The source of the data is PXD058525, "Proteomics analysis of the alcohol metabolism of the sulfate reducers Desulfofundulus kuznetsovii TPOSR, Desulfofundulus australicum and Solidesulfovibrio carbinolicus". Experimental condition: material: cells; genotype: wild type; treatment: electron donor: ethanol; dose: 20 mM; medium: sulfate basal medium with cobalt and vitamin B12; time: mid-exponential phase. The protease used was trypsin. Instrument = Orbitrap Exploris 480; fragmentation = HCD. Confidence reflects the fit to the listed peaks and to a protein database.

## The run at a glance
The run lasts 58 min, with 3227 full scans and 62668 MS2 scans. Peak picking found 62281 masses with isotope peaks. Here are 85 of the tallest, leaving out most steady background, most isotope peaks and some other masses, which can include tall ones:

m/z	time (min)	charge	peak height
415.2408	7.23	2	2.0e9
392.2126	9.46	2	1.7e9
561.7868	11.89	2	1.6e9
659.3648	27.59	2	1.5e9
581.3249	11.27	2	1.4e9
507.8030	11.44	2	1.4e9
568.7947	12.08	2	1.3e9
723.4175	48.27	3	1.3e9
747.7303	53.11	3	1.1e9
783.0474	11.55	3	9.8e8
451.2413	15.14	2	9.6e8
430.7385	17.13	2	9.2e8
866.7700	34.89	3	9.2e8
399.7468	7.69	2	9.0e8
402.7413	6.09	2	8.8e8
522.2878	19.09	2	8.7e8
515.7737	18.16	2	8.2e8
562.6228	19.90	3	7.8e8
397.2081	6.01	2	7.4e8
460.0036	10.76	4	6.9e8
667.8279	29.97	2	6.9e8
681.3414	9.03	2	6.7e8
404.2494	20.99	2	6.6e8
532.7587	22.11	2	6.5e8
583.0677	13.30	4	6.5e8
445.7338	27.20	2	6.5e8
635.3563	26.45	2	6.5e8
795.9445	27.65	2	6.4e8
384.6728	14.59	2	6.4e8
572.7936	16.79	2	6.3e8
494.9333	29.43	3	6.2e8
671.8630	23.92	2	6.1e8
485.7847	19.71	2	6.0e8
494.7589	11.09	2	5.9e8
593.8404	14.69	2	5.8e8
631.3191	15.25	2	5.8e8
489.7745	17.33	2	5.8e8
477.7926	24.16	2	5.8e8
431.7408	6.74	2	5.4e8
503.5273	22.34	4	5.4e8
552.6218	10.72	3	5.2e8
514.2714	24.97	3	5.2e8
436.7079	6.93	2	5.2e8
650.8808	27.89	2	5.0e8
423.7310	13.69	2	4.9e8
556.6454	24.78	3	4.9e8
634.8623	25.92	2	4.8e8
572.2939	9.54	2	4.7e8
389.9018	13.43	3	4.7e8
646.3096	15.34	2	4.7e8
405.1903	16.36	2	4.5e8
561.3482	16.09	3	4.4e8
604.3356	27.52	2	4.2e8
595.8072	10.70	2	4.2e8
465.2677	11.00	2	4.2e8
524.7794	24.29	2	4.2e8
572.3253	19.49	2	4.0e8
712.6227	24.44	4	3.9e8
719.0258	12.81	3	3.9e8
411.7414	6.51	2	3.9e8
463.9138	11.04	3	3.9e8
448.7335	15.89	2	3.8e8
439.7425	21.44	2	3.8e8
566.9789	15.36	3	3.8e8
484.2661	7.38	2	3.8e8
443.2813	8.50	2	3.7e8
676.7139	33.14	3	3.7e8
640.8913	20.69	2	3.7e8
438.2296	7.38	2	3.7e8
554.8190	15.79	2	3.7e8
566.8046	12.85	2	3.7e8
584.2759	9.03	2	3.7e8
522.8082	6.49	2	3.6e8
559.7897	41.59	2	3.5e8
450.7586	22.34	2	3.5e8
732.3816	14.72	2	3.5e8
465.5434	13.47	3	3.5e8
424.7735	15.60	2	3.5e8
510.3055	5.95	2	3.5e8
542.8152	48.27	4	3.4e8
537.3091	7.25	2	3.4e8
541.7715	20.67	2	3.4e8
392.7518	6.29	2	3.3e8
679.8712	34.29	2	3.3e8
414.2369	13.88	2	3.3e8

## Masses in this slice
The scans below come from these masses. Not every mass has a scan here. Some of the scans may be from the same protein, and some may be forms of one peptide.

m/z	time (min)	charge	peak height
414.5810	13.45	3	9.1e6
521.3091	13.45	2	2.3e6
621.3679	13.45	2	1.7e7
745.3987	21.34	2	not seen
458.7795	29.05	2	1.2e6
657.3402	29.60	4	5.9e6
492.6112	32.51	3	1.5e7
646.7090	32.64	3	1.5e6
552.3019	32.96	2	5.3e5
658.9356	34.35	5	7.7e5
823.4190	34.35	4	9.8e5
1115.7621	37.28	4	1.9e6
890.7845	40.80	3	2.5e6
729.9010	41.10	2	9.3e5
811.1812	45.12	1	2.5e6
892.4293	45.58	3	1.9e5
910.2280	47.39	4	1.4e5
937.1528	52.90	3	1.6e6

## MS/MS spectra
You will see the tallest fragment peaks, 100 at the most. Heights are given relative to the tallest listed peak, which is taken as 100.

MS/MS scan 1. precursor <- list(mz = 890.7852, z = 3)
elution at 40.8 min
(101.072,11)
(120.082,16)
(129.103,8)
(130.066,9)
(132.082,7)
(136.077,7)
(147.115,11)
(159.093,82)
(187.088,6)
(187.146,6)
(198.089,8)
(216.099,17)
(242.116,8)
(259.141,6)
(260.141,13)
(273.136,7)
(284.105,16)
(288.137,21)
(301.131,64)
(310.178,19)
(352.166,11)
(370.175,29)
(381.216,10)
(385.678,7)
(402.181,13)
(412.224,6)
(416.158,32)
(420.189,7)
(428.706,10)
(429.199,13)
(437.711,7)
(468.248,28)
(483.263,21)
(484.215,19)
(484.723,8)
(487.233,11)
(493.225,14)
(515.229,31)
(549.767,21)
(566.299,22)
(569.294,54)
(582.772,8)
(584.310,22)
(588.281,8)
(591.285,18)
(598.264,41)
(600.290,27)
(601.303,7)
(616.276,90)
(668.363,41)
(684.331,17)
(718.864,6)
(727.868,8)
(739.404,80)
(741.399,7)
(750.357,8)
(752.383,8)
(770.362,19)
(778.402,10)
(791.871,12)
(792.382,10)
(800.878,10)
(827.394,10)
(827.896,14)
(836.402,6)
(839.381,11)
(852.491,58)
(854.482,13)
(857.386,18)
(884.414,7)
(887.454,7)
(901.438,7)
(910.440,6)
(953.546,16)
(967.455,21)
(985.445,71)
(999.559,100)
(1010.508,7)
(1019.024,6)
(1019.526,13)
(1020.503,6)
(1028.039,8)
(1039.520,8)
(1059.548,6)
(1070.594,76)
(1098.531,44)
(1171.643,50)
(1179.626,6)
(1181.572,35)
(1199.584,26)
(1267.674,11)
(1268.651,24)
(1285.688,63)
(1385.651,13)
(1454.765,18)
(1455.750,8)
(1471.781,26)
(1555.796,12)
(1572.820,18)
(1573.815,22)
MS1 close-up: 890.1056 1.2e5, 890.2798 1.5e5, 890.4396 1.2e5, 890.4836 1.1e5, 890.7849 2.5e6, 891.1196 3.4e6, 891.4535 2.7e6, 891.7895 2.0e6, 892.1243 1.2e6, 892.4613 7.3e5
Explained peaks: y1 +K 147.12, y2 +Y 310.18, y3 +A 381.22, y4 +S 468.25, y5 +T 569.29, y6 +V 668.36, y7 +A 739.40, y8 +L 852.49, y9 +F 999.56, y10 +A 1070.59, y11 +T 1171.64, y12 +N 1285.69, y13 +W 1471.78, y14 +T 1572.82, y19++ 1028.04, b2 +YH 301.13, b3 +D 416.16, b4 +V 515.23, b5 +T 616.28, b7 +PG 770.36, b7++ 385.68, b8 +S 857.39, b8++ 429.20, b9 +Q 985.45, b9++ 493.23, b10 +I 1098.53, b10++ 549.77, b11 +T 1199.58, b11++ 600.29, b12 +W 1385.65, b13++ +N 750.36, b14++ +T 800.88, b15++ +A 836.40, y1-H2O 129.10, y12-H2O 1267.67, y12-NH3 1268.65, y13-NH3++ 727.87, y14-NH3 1555.80, y14-NH3++ 778.40, y19-H2O++ 1019.02, y19-NH3++ 1019.53, b5-H2O 598.26, b8-H2O 839.38, b8-H2O++ 420.19, b9-H2O++ 484.22, b11-H2O 1181.57, b11-H2O++ 591.29, b12-H2O++ 684.33, b14-H2O++ 791.87, b15-H2O++ 827.39, a2 273.14, a4 487.23, a5 588.28, int(SQ-H2O) 198.09, int(SQ) 216.10, int(PGS) 242.12, int(TW-CO) 260.14, int(TW) 288.14, int(HDV) 352.17, int(PGSQ) 370.18, int(TWN) 402.18, int(PGSQI) 483.26, int(PGSQIT) 584.31, imm Q 101.07, imm F 120.08, imm Y 136.08, imm W 159.09, b15-H2O++ iso1 827.90, y14 iso1 1573.82
Rank 1: YHDVTPGSQITWNTAFLAVTSAYK (prob. 99%)
Protein: Pyruvate carboxylase (C3Y92_12890, A0A4P6HN69, Solidesulfovibrio carbinolicus)

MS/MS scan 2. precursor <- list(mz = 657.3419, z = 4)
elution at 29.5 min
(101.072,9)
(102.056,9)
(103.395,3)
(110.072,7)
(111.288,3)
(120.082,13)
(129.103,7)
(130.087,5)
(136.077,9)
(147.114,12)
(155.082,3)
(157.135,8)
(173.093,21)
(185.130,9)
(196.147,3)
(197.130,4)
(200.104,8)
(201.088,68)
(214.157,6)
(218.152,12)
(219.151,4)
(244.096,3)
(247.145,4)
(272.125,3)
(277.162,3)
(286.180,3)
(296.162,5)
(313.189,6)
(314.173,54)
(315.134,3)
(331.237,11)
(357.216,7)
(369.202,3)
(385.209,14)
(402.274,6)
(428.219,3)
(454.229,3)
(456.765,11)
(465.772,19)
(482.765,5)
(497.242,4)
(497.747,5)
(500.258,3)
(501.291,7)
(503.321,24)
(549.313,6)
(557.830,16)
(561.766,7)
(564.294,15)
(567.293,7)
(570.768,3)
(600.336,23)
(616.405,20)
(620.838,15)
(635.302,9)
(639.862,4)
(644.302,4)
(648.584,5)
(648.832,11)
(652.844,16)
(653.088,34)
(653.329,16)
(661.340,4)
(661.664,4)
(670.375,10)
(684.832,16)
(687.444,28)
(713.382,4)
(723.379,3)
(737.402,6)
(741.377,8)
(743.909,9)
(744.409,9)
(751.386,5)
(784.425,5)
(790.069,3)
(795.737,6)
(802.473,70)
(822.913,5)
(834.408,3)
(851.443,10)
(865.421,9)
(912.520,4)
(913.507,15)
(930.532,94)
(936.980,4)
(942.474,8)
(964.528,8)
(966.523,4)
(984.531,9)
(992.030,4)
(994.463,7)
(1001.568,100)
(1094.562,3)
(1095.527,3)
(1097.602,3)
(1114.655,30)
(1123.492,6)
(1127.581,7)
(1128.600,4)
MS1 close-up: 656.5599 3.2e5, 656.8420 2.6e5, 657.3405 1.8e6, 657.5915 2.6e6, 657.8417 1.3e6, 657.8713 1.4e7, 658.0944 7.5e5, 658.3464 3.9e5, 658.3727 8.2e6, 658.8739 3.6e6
Explained peaks: y1 +K 147.11, y3 +AL 331.24, y6 +PGD 600.34, y7 +H 737.40, y7++ 369.20, y8 +N 851.44, y9 +L 964.53, y9++ 482.77, y10 +Y 1127.58, y10++ 564.29, y11++ +L 620.84, y12++ +V 670.38, y13++ +F 743.91, y21+++ 795.74, b10++ 570.77, b11++ +F 644.30, y1-H2O 129.10, y1-NH3 130.09, y8-NH3 834.41, b5-NH3 567.29, b7-NH3 751.39, b8-NH3 865.42, b9-NH3 994.46, b9-H2O++ 497.24, b10-NH3 1123.49, b10-H2O++ 561.77, b11-H2O++ 635.30, b12-H2O++ 684.83, b13-H2O++ 741.38, b14-H2O++ 822.91, a1 101.07, a2 214.16, precursor-H2O++++ 652.84, precursor-NH3++++ 653.09, int(GDA) 244.10, int(PGDAL) 454.23, imm E 102.06, imm H 110.07, imm F 120.08, imm Y 136.08, y13++ iso1 744.41
Rank 1: QLGREPSNEEFVLYLNHPGDALK (prob. 99%)
Protein: Pyruvate carboxylase (C3Y92_12890, A0A4P6HN69, Solidesulfovibrio carbinolicus)
Likely co-fragmented peptide: AELAQDAITALAK, charge 2, m/z 657.87; its peaks: b2 201.09, y2 218.15, b3 314.17, b4 385.21, y4 402.27, y5 503.32, y6 616.41, y7 687.44, y8 802.47, y9 930.53, y10 1001.57, y11 1114.66

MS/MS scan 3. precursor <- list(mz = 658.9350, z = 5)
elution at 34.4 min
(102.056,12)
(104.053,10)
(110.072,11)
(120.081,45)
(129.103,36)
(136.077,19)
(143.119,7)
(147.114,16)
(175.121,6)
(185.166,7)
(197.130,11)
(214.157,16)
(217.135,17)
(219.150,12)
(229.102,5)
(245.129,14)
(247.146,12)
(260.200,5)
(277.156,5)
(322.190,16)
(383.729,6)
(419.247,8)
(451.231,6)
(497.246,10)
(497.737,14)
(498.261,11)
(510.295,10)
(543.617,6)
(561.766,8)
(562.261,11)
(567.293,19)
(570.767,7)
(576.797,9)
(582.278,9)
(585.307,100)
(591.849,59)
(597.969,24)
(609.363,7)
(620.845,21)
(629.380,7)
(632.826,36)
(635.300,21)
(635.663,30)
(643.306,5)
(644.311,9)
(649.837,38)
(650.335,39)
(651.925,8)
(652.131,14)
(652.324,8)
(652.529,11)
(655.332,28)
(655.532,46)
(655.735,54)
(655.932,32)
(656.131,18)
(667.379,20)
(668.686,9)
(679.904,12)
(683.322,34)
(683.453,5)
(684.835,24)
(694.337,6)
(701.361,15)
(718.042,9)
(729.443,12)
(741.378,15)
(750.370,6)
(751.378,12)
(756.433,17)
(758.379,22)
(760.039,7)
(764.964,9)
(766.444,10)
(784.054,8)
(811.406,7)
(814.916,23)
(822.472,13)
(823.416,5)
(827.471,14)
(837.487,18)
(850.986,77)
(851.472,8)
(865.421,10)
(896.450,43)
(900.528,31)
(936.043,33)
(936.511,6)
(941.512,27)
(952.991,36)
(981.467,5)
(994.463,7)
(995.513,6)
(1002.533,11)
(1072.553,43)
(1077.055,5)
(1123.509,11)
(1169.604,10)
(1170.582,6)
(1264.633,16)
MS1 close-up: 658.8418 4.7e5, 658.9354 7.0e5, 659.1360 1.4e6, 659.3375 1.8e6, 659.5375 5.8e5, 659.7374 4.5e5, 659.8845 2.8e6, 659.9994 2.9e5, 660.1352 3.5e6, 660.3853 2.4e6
Compared with scan 2, this peptide measures about 664.30 Da heavier. The peaks in common include that scan's b10++ and b11++. Moved by the same mass, divided by the ion's charge: scan 2's y1 to 811.41 (y6 here), y6 to 1264.63 (y11 here), y7++ to 701.36 (y12++ here), y9++ to 814.92 (y14++ here), y10++ to 896.45 (y15++ here).
Explained peaks: y1 +R 175.12, y2 +F 322.19, y3 +E 451.23, y4 +M 582.28, y5 +T 683.32, y6 +K 811.41, y11 1264.63, y11++ 632.83, y12++ +H 701.36, y13++ +N 758.38, y14++ +L 814.92, y14+++ 543.62, y15++ +Y 896.45, y15+++ 597.97, y16++ +L 952.99, y16+++ 635.66, y17++ +V 1002.53, y17+++ 668.69, b10++ 570.77, b11++ +F 644.31, b13++ +VL 750.37, b5-NH3 567.29, b7-NH3 751.38, b8-NH3 865.42, b9-NH3 994.46, b9-H2O++ 497.25, b9-NH3++ 497.74, b10-NH3 1123.51, b10-H2O++ 561.77, b10-NH3++ 562.26, b11-H2O++ 635.30, b12-H2O++ 684.84, b13-H2O++ 741.38, b14-NH3++ 823.42, a2 214.16, precursor-H2O^5 655.33, precursor-NH3^5 655.53, int(FV-CO) 219.15, int(FV) 247.15, int(LY) 277.16, imm E 102.06, imm M 104.05, imm H 110.07, imm F 120.08, imm Y 136.08, precursor-NH3^5 iso1 655.74, precursor-NH3^5 iso2 655.93, precursor-NH3^5 iso3 656.13
Rank 1: QLGREPSNEEFVLYLNHPGDALKTMEFR (prob. 99%)
Protein: Pyruvate carboxylase (C3Y92_12890, A0A4P6HN69, Solidesulfovibrio carbinolicus)

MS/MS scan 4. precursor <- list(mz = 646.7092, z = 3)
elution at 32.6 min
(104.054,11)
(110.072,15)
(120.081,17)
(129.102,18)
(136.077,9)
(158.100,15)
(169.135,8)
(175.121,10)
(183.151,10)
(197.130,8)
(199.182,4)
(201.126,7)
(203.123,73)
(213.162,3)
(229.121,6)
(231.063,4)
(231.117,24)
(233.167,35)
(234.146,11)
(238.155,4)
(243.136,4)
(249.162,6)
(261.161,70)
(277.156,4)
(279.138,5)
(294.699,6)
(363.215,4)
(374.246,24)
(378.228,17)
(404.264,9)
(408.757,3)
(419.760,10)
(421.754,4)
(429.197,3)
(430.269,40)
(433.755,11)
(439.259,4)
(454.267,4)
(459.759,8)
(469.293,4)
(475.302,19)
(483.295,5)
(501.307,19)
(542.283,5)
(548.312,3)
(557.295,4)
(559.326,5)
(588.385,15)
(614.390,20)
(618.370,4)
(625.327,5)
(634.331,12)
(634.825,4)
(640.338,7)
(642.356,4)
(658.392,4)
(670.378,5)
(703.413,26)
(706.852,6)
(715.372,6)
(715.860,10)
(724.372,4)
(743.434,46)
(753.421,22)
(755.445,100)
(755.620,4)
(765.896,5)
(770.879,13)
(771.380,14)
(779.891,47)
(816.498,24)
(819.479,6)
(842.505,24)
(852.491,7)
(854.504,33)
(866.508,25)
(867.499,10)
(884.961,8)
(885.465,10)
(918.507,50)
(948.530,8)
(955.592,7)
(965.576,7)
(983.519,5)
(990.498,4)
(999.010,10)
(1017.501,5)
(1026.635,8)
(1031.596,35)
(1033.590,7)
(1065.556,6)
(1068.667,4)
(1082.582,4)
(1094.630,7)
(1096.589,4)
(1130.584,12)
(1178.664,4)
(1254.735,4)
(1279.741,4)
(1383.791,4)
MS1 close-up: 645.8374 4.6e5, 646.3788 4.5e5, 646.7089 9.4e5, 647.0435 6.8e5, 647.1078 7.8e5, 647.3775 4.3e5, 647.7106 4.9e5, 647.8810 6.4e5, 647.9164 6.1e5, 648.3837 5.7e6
Explained peaks: y2 +SK 234.15, y4 +PV 430.27, y5 +A 501.31, y6 +L 614.39, y7 +E 743.43, y8 +V 842.51, y8++ 421.75, y9 +L 955.59, y10 +L 1068.67, y12 +GE 1254.74, y13 +E 1383.79, y16++ +PVK 854.50, b2 +MV 231.12, b9 983.52, y1-H2O 129.10, y5-H2O 483.30, y7-H2O++ 363.22, y9-H2O++ 469.29, b7-NH3 724.37, b11-NH3 1178.66, a2 203.12, int(EGEL) 429.20, int(PVKE) 454.27, int(PVKEGE) 640.34, imm M 104.05
Rank 1: MVPVKEGELLVELAPVSK (prob. 99%)
Protein: Pyruvate carboxylase (C3Y92_12890, A0A4P6HN69, Solidesulfovibrio carbinolicus)

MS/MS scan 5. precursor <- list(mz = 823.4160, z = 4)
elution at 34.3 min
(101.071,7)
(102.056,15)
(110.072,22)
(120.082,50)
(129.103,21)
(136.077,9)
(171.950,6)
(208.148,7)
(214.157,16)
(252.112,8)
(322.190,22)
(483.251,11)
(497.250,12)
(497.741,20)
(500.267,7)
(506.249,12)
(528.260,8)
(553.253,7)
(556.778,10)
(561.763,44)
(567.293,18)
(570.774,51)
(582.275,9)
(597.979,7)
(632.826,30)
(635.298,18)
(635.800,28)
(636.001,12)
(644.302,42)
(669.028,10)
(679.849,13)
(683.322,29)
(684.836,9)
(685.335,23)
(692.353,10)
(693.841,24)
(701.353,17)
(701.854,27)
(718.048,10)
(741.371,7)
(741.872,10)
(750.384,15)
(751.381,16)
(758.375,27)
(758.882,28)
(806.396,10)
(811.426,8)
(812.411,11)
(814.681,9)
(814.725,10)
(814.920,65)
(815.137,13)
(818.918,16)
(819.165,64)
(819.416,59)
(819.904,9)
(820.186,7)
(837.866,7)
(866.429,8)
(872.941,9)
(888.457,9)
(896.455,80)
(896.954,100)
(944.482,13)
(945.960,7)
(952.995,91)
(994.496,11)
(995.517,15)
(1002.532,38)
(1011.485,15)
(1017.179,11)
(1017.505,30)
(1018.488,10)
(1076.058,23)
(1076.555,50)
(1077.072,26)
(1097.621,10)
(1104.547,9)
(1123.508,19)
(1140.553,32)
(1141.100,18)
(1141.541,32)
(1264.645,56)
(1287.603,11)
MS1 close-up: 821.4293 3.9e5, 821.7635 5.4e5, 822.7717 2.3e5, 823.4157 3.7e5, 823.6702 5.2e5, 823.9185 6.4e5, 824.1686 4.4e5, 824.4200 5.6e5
The same neutral mass as scan 3, in a different charge state and at about the same time. Shared peaks include that scan's y11++, y12++, y13++, y14++, y15++, y15+++, y16++ and y17++.
Explained peaks: y2 +FR 322.19, y4 +ME 582.28, y5 +T 683.32, y6 +K 811.43, y11 1264.65, y11++ 632.83, y12++ +H 701.35, y13++ +N 758.38, y14++ +L 814.92, y15++ +Y 896.46, y15+++ 597.98, y16++ +L 953.00, y17++ +V 1002.53, y18++ +F 1076.06, y26+++ 1017.18, b9 1011.49, b9++ 506.25, b10 +E 1140.55, b10++ 570.77, b11 +F 1287.60, b11++ 644.30, b12++ +V 693.84, b13++ +L 750.38, b15++ +YL 888.46, y12-H2O++ 692.35, y14-NH3++ 806.40, y16-NH3++ 944.48, b5-NH3 567.29, b7-NH3 751.38, b9-H2O++ 497.25, b9-NH3++ 497.74, b10-NH3 1123.51, b10-H2O++ 561.76, b11-H2O++ 635.30, b11-NH3++ 635.80, b12-H2O++ 684.84, b12-NH3++ 685.34, b13-H2O++ 741.37, b13-NH3++ 741.87, a1 101.07, a2 214.16, precursor-H2O++++ 818.92, precursor-NH3++++ 819.17, int(NH) 252.11, int(YLNH) 528.26, imm E 102.06, imm H 110.07, imm F 120.08, imm Y 136.08, y12++ iso1 701.85, y13++ iso1 758.88, precursor-NH3++++ iso1 819.42, y15++ iso1 896.95, y26+++ iso1 1017.51, y18++ iso1 1076.56
Rank 1: QLGREPSNEEFVLYLNHPGDALKTMEFR (prob. 99%)
Protein: Pyruvate carboxylase (C3Y92_12890, A0A4P6HN69, Solidesulfovibrio carbinolicus)

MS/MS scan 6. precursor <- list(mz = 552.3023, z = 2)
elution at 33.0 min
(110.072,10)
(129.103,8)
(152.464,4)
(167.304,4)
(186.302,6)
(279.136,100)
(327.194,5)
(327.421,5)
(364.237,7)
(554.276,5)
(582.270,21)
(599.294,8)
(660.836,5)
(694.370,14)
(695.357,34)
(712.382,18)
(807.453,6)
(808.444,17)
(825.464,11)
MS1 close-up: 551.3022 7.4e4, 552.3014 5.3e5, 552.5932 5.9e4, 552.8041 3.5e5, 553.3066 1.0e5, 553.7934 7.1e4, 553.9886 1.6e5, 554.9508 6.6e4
Explained peaks: y2 +PY 279.14, b5 599.29, b6 +L 712.38, b7 +L 825.46, b5-NH3 582.27, b6-H2O 694.37, b6-NH3 695.36, b7-H2O 807.45, b7-NH3 808.44, int(IHL) 364.24, imm H 110.07
Rank 1: QGYIHLLPY (prob. 85%)
Protein: Pyruvate carboxylase (C3Y92_12890, A0A4P6HN69, Solidesulfovibrio carbinolicus)

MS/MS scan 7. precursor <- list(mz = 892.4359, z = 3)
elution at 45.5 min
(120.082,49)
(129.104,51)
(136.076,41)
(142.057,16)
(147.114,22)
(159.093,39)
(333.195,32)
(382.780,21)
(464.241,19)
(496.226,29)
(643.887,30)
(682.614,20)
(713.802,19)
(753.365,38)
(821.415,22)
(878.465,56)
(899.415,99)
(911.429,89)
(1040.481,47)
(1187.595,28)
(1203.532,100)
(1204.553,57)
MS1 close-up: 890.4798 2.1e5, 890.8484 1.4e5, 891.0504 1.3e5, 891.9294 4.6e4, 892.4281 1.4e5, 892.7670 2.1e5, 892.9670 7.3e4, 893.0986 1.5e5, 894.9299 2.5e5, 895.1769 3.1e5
Explained peaks: y1 +K 147.11, y6 753.37, y8 +SA 911.43, y9 +E 1040.48, y10 +Y 1203.53, y15++ 899.42, b3 +FGK 333.20, b4 +M 464.24, b8 878.47, b11 +PPD 1187.60, y1-H2O 129.10, int(PPDW) 496.23, imm F 120.08, imm Y 136.08, imm W 159.09
Rank 1: FGKMPLGFPPDWVYESAFGSEWK (prob. 90%)
Protein: Pyruvate carboxylase (C3Y92_12890, A0A4P6HN69, Solidesulfovibrio carbinolicus)

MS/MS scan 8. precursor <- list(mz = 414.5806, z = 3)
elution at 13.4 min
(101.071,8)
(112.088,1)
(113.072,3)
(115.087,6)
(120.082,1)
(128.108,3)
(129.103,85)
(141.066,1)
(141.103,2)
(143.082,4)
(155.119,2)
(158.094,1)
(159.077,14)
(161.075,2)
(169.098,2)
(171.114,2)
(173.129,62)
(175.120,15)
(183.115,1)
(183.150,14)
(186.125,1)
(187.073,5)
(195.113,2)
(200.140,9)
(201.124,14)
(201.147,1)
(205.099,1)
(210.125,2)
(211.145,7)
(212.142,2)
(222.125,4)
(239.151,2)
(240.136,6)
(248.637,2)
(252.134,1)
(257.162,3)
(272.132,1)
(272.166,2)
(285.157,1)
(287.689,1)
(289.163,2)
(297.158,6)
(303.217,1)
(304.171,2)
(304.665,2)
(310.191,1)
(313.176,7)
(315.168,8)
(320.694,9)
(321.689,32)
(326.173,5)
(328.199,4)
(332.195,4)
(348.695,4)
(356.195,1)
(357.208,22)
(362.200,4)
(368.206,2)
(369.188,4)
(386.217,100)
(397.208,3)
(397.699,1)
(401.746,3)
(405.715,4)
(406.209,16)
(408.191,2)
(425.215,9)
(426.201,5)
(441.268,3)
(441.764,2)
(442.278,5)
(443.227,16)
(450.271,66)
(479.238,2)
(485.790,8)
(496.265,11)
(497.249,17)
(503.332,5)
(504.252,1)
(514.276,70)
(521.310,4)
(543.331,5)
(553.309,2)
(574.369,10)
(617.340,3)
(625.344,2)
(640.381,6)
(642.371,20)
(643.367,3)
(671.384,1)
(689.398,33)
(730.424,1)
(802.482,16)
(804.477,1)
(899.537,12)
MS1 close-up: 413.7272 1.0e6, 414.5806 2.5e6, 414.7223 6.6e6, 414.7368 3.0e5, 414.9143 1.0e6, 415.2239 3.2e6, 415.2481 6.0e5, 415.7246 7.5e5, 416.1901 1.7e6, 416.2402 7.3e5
Explained peaks: y1 +R 175.12, y2 +K 303.22, y4 +TV 503.33, y5 +A 574.37, y5++ 287.69, y6 +D 689.40, y7 +L 802.48, y7++ 401.75, y8 +P 899.54, y8++ 450.27, y9++ +A 485.79, y10++ +A 521.31, b2 +TV 201.12, y1-NH3 158.09, y6-H2O 671.38, y8-H2O++ 441.27, b2-H2O 183.12, a2 173.13, int(AAP) 240.14, int(PLD) 326.17, int(APLD) 397.21, imm R-NH3 112.09
Rank 1: TVAAPLDATVKR (prob. 99%)
Protein: Pyruvate carboxylase (C3Y92_12890, A0A4P6HN69, Solidesulfovibrio carbinolicus)

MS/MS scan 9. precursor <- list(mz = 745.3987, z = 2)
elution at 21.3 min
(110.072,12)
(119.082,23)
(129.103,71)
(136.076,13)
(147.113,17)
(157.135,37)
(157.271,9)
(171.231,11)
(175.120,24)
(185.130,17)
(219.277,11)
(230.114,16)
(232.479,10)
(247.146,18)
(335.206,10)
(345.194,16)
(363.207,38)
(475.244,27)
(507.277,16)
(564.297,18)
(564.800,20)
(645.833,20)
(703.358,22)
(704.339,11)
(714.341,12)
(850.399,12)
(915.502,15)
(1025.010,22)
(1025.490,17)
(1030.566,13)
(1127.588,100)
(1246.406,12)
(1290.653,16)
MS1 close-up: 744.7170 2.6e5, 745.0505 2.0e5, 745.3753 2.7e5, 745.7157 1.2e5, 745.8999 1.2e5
Explained peaks: y1 +R 175.12, y3 +YH 475.24, y5 +ID 703.36, y7 +LV 915.50, y9 +PD 1127.59, y9++ 564.30, y10 +Y 1290.65, y10++ 645.83, b3 +KAY 363.21, b3-H2O 345.19, a3 335.21, imm H 110.07, imm Y 136.08, y9++ iso1 564.80
Rank 1: KAYPDLVIDYHR (prob. 99%)
Protein: Pyruvate carboxylase (C3Y92_12890, A0A4P6HN69, Solidesulfovibrio carbinolicus)

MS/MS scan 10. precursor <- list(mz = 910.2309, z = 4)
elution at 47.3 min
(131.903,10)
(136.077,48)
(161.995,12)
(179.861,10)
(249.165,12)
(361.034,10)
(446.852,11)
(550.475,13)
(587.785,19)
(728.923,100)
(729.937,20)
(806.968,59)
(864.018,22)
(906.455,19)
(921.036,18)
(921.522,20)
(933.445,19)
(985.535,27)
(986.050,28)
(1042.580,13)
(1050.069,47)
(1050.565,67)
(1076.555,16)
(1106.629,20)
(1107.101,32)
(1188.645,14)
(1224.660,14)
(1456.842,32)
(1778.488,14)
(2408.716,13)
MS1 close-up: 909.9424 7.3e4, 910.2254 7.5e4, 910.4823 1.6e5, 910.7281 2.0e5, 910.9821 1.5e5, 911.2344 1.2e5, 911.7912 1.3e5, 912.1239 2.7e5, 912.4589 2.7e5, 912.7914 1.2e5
Explained peaks: y13 1456.84, y13++ 728.92, y15++ +GV 806.97, y17++ +DL 921.04, y18++ +E 985.54, y19++ +E 1050.07, b8 933.45, imm Y 136.08, y19++ iso1 1050.57
Rank 1: WYGQGEVLSTAAYIEEDLGVPVALTKANKDMIR (prob. 60%)
Protein: Pyruvate carboxylase (C3Y92_12890, A0A4P6HN69, Solidesulfovibrio carbinolicus), if the peptide is right

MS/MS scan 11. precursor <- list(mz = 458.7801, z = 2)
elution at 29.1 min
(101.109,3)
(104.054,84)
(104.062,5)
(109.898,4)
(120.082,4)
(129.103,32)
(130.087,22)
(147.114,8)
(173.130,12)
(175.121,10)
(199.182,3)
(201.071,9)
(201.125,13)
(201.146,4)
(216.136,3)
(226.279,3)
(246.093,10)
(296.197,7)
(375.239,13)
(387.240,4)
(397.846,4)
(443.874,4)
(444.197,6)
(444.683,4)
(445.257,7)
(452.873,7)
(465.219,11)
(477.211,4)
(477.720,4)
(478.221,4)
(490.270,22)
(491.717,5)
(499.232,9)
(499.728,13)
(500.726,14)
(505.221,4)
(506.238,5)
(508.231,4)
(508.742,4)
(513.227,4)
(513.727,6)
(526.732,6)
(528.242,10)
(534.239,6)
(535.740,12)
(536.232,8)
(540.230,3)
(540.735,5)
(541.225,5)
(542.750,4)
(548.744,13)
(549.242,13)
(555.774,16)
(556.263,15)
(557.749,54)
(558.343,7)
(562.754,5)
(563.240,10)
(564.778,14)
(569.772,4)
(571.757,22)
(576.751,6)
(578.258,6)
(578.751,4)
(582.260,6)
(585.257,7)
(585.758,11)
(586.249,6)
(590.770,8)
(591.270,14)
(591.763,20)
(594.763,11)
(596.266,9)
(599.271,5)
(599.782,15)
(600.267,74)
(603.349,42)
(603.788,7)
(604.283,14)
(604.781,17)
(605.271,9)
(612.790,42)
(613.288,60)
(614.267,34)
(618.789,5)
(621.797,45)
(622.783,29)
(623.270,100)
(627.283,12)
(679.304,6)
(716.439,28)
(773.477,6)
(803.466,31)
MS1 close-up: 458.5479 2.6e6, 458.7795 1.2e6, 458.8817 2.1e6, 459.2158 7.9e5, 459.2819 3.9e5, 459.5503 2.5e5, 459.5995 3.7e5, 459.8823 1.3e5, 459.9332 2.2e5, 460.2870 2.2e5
Explained peaks: y1 +R 175.12, y3 +IS 375.24, y4 +D 490.27, y5 +L 603.35, y6 +L 716.44, y7 +S 803.47, b2 +LS 201.13, b3-H2O 296.20, a2 173.13
Rank 1: LSLLDISR (prob. 60%); else LSIIDLSR (prob. 30%)
The sequence fits with Ile and with Leu.
Protein: Pyruvate carboxylase (C3Y92_12890, A0A4P6HN69, Solidesulfovibrio carbinolicus)

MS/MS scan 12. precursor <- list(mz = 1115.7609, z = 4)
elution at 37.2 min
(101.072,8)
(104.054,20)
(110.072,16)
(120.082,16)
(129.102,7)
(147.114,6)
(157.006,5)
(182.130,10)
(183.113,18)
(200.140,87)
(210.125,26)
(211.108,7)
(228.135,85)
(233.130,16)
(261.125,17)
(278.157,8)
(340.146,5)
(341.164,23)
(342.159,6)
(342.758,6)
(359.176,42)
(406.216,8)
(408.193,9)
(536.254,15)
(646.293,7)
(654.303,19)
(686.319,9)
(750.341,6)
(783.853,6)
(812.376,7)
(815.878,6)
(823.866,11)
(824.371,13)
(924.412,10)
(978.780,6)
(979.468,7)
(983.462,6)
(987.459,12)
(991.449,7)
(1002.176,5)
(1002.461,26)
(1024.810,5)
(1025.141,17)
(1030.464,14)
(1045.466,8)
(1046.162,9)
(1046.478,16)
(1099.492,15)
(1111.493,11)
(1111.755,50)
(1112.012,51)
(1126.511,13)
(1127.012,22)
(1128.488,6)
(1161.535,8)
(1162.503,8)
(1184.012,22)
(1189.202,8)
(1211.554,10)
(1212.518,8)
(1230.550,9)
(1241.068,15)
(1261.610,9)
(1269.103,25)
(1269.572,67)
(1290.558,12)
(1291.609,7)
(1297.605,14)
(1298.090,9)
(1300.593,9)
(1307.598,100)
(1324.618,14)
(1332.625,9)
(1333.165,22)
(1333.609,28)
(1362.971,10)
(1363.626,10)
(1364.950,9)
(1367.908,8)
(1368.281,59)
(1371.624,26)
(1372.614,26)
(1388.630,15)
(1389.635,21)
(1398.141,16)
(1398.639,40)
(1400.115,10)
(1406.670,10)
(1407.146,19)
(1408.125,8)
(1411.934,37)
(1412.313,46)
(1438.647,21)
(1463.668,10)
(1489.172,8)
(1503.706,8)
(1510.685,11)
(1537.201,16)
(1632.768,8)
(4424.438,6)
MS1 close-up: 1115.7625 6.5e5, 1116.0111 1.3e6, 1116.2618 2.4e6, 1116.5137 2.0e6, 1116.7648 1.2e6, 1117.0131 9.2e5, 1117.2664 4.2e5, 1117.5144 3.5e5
Explained peaks: y1 +K 147.11, y2 +M 278.16, y4 +GA 406.22, y7 +SQE 750.34, y9 +SS 924.41, y14 1307.60, y14++ 654.30, y15 +M 1438.65, y17++ +HA 823.87, y20++ +VVE 987.46, y22++ +YD 1126.51, y23++ +D 1184.01, y29+++ 1024.81, b2 +QV 228.14, b3 +M 359.18, b11 1388.63, y1-H2O 129.10, y2-NH3 261.13, y6-NH3 646.29, y14-NH3 1290.56, y27-NH3++ 1398.14, b2-H2O 210.13, b2-NH3 211.11, b3-H2O 341.16, b10-NH3 1300.59, b11-NH3 1371.62, b13-H2O++ 815.88, b23-H2O++ 1398.64, a1 101.07, a2 200.14, precursor-NH3++++ 1111.49, int(HAM) 340.15, int(PYF) 408.19, int(PYFQ) 536.25, imm M 104.05, imm H 110.07, imm F 120.08, y17++ iso1 824.37, y29+++ iso1 1025.14, y22++ iso1 1127.01, b11 iso1 1389.64
Rank 1: QVMPYYDRYTAPYFQGIDYDVVEHAMPGGATSSSQEGAMK (prob. 90%)
Protein: Pyruvate carboxylase (C3Y92_12890, A0A4P6HN69, Solidesulfovibrio carbinolicus)

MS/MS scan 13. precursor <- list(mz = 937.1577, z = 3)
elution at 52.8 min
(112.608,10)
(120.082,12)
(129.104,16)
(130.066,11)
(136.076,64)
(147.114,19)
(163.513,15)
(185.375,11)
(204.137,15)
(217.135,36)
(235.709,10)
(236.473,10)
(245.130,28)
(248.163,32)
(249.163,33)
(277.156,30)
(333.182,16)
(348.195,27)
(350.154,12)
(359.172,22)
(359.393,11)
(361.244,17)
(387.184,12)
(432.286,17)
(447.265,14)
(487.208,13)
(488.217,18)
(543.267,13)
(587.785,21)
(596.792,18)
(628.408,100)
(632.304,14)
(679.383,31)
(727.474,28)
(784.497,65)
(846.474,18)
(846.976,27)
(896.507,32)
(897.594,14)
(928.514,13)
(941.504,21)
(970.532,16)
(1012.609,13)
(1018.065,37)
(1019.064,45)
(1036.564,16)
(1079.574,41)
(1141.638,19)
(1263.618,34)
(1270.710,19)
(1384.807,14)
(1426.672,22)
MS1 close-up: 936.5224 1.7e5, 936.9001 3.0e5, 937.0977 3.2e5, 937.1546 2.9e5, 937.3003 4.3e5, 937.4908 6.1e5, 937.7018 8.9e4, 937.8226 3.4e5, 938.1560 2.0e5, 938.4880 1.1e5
Explained peaks: y1 +K 147.11, y2 +T 248.16, y3 +L 361.24, y4 +A 432.29, y6 +PV 628.41, y7 +V 727.47, y8 +G 784.50, y9 +L 897.59, y10 +D 1012.61, y11 +E 1141.64, y12 +E 1270.71, b2 +WY 350.15, b12 1263.62, b13 +Y 1426.67, y1-H2O 129.10, y20-NH3++ 1036.56, int(YI-CO) 249.16, int(YI) 277.16, int(AYI) 348.20, int(IEED) 487.21, imm Y 136.08
Rank 1: WYGQGEVLSTAAYIEEDLGVPVALTK (prob. 99%)
Protein: Pyruvate carboxylase (C3Y92_12890, A0A4P6HN69, Solidesulfovibrio carbinolicus)

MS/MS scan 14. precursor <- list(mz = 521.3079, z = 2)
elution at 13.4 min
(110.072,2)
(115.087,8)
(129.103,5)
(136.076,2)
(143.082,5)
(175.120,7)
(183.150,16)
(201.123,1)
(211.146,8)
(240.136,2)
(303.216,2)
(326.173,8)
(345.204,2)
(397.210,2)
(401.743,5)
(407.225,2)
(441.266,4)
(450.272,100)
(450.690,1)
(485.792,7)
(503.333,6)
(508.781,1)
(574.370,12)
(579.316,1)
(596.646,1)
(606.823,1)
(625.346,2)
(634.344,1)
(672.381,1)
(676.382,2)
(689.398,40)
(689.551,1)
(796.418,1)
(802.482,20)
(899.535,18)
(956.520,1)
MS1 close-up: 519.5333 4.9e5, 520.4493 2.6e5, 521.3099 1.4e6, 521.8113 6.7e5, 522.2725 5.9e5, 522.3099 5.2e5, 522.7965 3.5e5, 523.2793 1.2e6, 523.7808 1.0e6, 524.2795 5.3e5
Against scan 8, the neutral mass is about 200.12 Da lighter. The two peak together, so the shorter may have broken off the longer in the ion source. Shared peaks include that scan's y4, y5, y6, y7, y7++, y8, y8++ and y9++.
Explained peaks: y1 +R 175.12, y2 +K 303.22, y4 +TV 503.33, y5 +A 574.37, y6 +D 689.40, y6++ 345.20, y7 +L 802.48, y7++ 401.74, y8 +P 899.54, y8++ 450.27, y9++ +A 485.79, b2 +AA 143.08, b3 +P 240.14, y8-H2O++ 441.27, a2 115.09, int(PL-CO) 183.15, int(TV) 201.12, int(PL) 211.15, int(PLD) 326.17, int(APLD) 397.21
Rank 1: AAPLDATVKR (prob. 99%)
Protein: Pyruvate carboxylase (C3Y92_12890, A0A4P6HN69, Solidesulfovibrio carbinolicus)

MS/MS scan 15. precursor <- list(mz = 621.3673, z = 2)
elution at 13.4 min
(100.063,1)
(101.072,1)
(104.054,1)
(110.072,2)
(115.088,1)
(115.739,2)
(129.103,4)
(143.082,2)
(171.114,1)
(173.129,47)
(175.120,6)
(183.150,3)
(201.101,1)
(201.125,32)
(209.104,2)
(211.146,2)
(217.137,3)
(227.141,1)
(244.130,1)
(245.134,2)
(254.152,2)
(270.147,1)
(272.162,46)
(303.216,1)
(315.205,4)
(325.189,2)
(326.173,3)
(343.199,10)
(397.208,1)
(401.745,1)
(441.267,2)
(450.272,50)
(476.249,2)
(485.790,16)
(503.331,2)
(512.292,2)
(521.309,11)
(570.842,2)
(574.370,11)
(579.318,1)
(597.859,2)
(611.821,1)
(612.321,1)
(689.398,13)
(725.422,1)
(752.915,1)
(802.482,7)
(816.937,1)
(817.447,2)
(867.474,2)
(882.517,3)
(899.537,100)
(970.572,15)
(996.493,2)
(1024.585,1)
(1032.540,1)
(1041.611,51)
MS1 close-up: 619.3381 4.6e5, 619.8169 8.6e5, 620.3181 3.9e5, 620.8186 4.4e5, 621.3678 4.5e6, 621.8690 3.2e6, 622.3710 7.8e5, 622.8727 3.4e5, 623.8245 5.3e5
Same neutral mass as scan 8, at another charge and at about the same time. Shared peaks include that scan's y5, y6, y7, y7++, y8, y8++, y9++ and y10++.
Explained peaks: y1 +R 175.12, y2 +K 303.22, y4 +TV 503.33, y5 +A 574.37, y6 +D 689.40, y7 +L 802.48, y7++ 401.75, y8 +P 899.54, y8++ 450.27, y9 +A 970.57, y9++ 485.79, y10 +A 1041.61, y10++ 521.31, y11++ +V 570.84, b2 +TV 201.13, b3 +A 272.16, b4 +A 343.20, y8-NH3 882.52, y8-H2O++ 441.27, y10-NH3 1024.59, b3-H2O 254.15, b4-H2O 325.19, a2 173.13, a4 315.21, int(AA-CO) 115.09, int(AA) 143.08, int(VA) 171.11, int(PL-CO) 183.15, int(PL) 211.15, int(PLD) 326.17, int(APLD) 397.21
Rank 1: TVAAPLDATVKR (prob. 99%)
Protein: Pyruvate carboxylase (C3Y92_12890, A0A4P6HN69, Solidesulfovibrio carbinolicus)

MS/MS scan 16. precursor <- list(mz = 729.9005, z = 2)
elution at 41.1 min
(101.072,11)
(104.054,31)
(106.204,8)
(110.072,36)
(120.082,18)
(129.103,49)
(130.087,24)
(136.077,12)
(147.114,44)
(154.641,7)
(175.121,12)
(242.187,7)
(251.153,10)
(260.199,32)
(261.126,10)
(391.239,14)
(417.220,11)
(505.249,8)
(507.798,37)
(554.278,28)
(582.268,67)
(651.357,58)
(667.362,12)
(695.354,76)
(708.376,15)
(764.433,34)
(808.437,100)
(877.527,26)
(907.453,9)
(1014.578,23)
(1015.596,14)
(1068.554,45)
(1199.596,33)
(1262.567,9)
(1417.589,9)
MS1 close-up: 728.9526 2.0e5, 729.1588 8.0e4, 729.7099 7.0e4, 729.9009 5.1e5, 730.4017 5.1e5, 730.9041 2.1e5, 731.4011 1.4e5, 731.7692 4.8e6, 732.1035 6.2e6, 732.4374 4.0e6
Explained peaks: y1 +K 147.11, y2 +L 260.20, y3 +M 391.24, y5 +PY 651.36, y6 +L 764.43, y7 +L 877.53, y8 +H 1014.58, y8++ 507.80, b5 582.27, b6 +L 695.35, b7 +L 808.44, b9 +PY 1068.55, b10 +M 1199.60, y1-H2O 129.10, y1-NH3 130.09, y2-H2O 242.19, a5 554.28, a6 667.36, int(IH) 251.15, int(PY) 261.13, int(LPYM) 505.25, imm Q 101.07, imm M 104.05, imm H 110.07, imm Y 136.08
Rank 1: (-17.03)-QGYIHLLPYMLK (prob. 99%)
Protein: Pyruvate carboxylase (C3Y92_12890, A0A4P6HN69, Solidesulfovibrio carbinolicus)

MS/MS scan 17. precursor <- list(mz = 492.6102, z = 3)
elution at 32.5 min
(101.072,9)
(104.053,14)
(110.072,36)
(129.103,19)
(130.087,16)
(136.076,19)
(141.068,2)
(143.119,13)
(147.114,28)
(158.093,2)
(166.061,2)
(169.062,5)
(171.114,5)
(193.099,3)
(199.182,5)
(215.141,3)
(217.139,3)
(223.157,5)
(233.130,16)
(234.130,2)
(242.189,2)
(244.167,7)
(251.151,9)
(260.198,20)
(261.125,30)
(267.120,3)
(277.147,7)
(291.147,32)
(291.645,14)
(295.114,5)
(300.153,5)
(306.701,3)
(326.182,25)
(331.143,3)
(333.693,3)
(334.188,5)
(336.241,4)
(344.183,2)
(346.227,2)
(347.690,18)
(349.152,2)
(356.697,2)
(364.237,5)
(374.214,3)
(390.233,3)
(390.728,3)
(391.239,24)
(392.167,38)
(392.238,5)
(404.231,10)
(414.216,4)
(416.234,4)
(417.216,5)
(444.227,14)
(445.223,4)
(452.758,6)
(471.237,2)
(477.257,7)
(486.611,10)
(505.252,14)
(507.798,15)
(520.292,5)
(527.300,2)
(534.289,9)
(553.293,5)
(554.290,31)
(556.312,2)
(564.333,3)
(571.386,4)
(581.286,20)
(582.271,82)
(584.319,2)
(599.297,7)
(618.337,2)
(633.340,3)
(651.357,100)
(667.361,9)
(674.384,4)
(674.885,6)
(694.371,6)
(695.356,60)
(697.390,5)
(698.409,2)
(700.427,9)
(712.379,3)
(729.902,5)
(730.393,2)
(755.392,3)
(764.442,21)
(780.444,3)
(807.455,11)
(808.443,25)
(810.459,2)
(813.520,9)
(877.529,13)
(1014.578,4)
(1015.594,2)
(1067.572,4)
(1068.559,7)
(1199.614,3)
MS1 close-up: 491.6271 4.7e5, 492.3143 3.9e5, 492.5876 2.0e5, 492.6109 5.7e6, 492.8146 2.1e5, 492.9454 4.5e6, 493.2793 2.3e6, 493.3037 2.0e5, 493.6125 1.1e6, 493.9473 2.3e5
Against scan 16, this peptide measures about 17.02 Da heavier. Recurring here: scan 16's y1, y2, y3, y5, y6, y7, y8 and y8++. Moved by the same mass: that scan's b5 to 599.30, b6 to 712.38.
Explained peaks: y1 +K 147.11, y2 +L 260.20, y3 +M 391.24, y5 +PY 651.36, y5++ 326.18, y6 +L 764.44, y7 +L 877.53, y8 +H 1014.58, y8++ 507.80, y9++ +I 564.33, y11++ +GY 674.38, b3 +QGY 349.15, b5 +IH 599.30, b5++ 300.15, b6 +L 712.38, b6++ 356.70, y1-H2O 129.10, y1-NH3 130.09, y2-H2O 242.19, y3-NH3 374.21, b2-NH3 169.06, b3-H2O 331.14, b4-H2O 444.23, b5-H2O 581.29, b5-NH3 582.27, b5-H2O++ 291.15, b5-NH3++ 291.65, b6-H2O 694.37, b6-NH3 695.36, b6-H2O++ 347.69, b7-H2O 807.46, b7-NH3 808.44, b7-H2O++ 404.23, b8-H2O++ 452.76, b9-H2O 1067.57, b9-NH3 1068.56, b9-H2O++ 534.29, b10-NH3 1199.61, a1 101.07, a2 158.09, precursor-H2O+++ 486.61, int(IH-CO) 223.16, int(PY-CO) 233.13, int(IH) 251.15, int(PY) 261.13, int(YM-CO) 267.12, int(YM) 295.11, int(IHL) 364.24, int(PYM) 392.17, int(YIH) 414.22, int(GYIH) 471.24, int(LPYM) 505.25, int(YIHL) 527.30, imm M 104.05, imm H 110.07, imm Y 136.08, y11++ iso1 674.89
Rank 1: QGYIHLLPYMLK (prob. 99%)
Protein: Pyruvate carboxylase (C3Y92_12890, A0A4P6HN69, Solidesulfovibrio carbinolicus)

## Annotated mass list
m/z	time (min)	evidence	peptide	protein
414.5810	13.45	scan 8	TVAAPLDATVKR	Pyruvate carboxylase (A0A4P6HN69)
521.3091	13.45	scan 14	AAPLDATVKR	Pyruvate carboxylase (A0A4P6HN69)
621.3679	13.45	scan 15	TVAAPLDATVKR	Pyruvate carboxylase (A0A4P6HN69)
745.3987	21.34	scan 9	KAYPDLVIDYHR	Pyruvate carboxylase (A0A4P6HN69)
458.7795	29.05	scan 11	LSLLDISR (I or L uncertain)	Pyruvate carboxylase (A0A4P6HN69)
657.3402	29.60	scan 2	QLGREPSNEEFVLYLNHPGDALK	Pyruvate carboxylase (A0A4P6HN69)
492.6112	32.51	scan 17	QGYIHLLPYMLK	Pyruvate carboxylase (A0A4P6HN69)
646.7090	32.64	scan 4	MVPVKEGELLVELAPVSK	Pyruvate carboxylase (A0A4P6HN69)
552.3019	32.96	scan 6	QGYIHLLPY	Pyruvate carboxylase (A0A4P6HN69)
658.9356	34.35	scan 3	QLGREPSNEEFVLYLNHPGDALKTMEFR	Pyruvate carboxylase (A0A4P6HN69)
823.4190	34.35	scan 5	QLGREPSNEEFVLYLNHPGDALKTMEFR	Pyruvate carboxylase (A0A4P6HN69)
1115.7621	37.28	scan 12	QVMPYYDRYTAPYFQGIDYDVVEHAMPGGATSSSQEGAMK	Pyruvate carboxylase (A0A4P6HN69)
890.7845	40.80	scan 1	YHDVTPGSQITWNTAFLAVTSAYK	Pyruvate carboxylase (A0A4P6HN69)
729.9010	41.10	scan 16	(-17.03)-QGYIHLLPYMLK	Pyruvate carboxylase (A0A4P6HN69)
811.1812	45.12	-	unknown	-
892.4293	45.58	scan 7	FGKMPLGFPPDWVYESAFGSEWK	Pyruvate carboxylase (A0A4P6HN69)
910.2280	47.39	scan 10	WYGQGEVLSTAAYIEEDLGVPVALTKANKDMIR (uncertain)	Pyruvate carboxylase (A0A4P6HN69), if the peptide is right
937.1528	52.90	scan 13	WYGQGEVLSTAAYIEEDLGVPVALTK	Pyruvate carboxylase (A0A4P6HN69)

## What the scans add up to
- Scans 1, 2, 3, 4, 5, 6, 7, 8, 9, 11, 12, 13, 14, 15, 16 and 17: 13 peptides of Pyruvate carboxylase (C3Y92_12890, A0A4P6HN69, Solidesulfovibrio carbinolicus). These scans cover residues 742-753, 785-810, 825-876, 887-910, 962-984, 1014-1041, 1077-1084, 1166-1177 and 1190-1207 of its 1231 residues. Scan 10 may belong here too.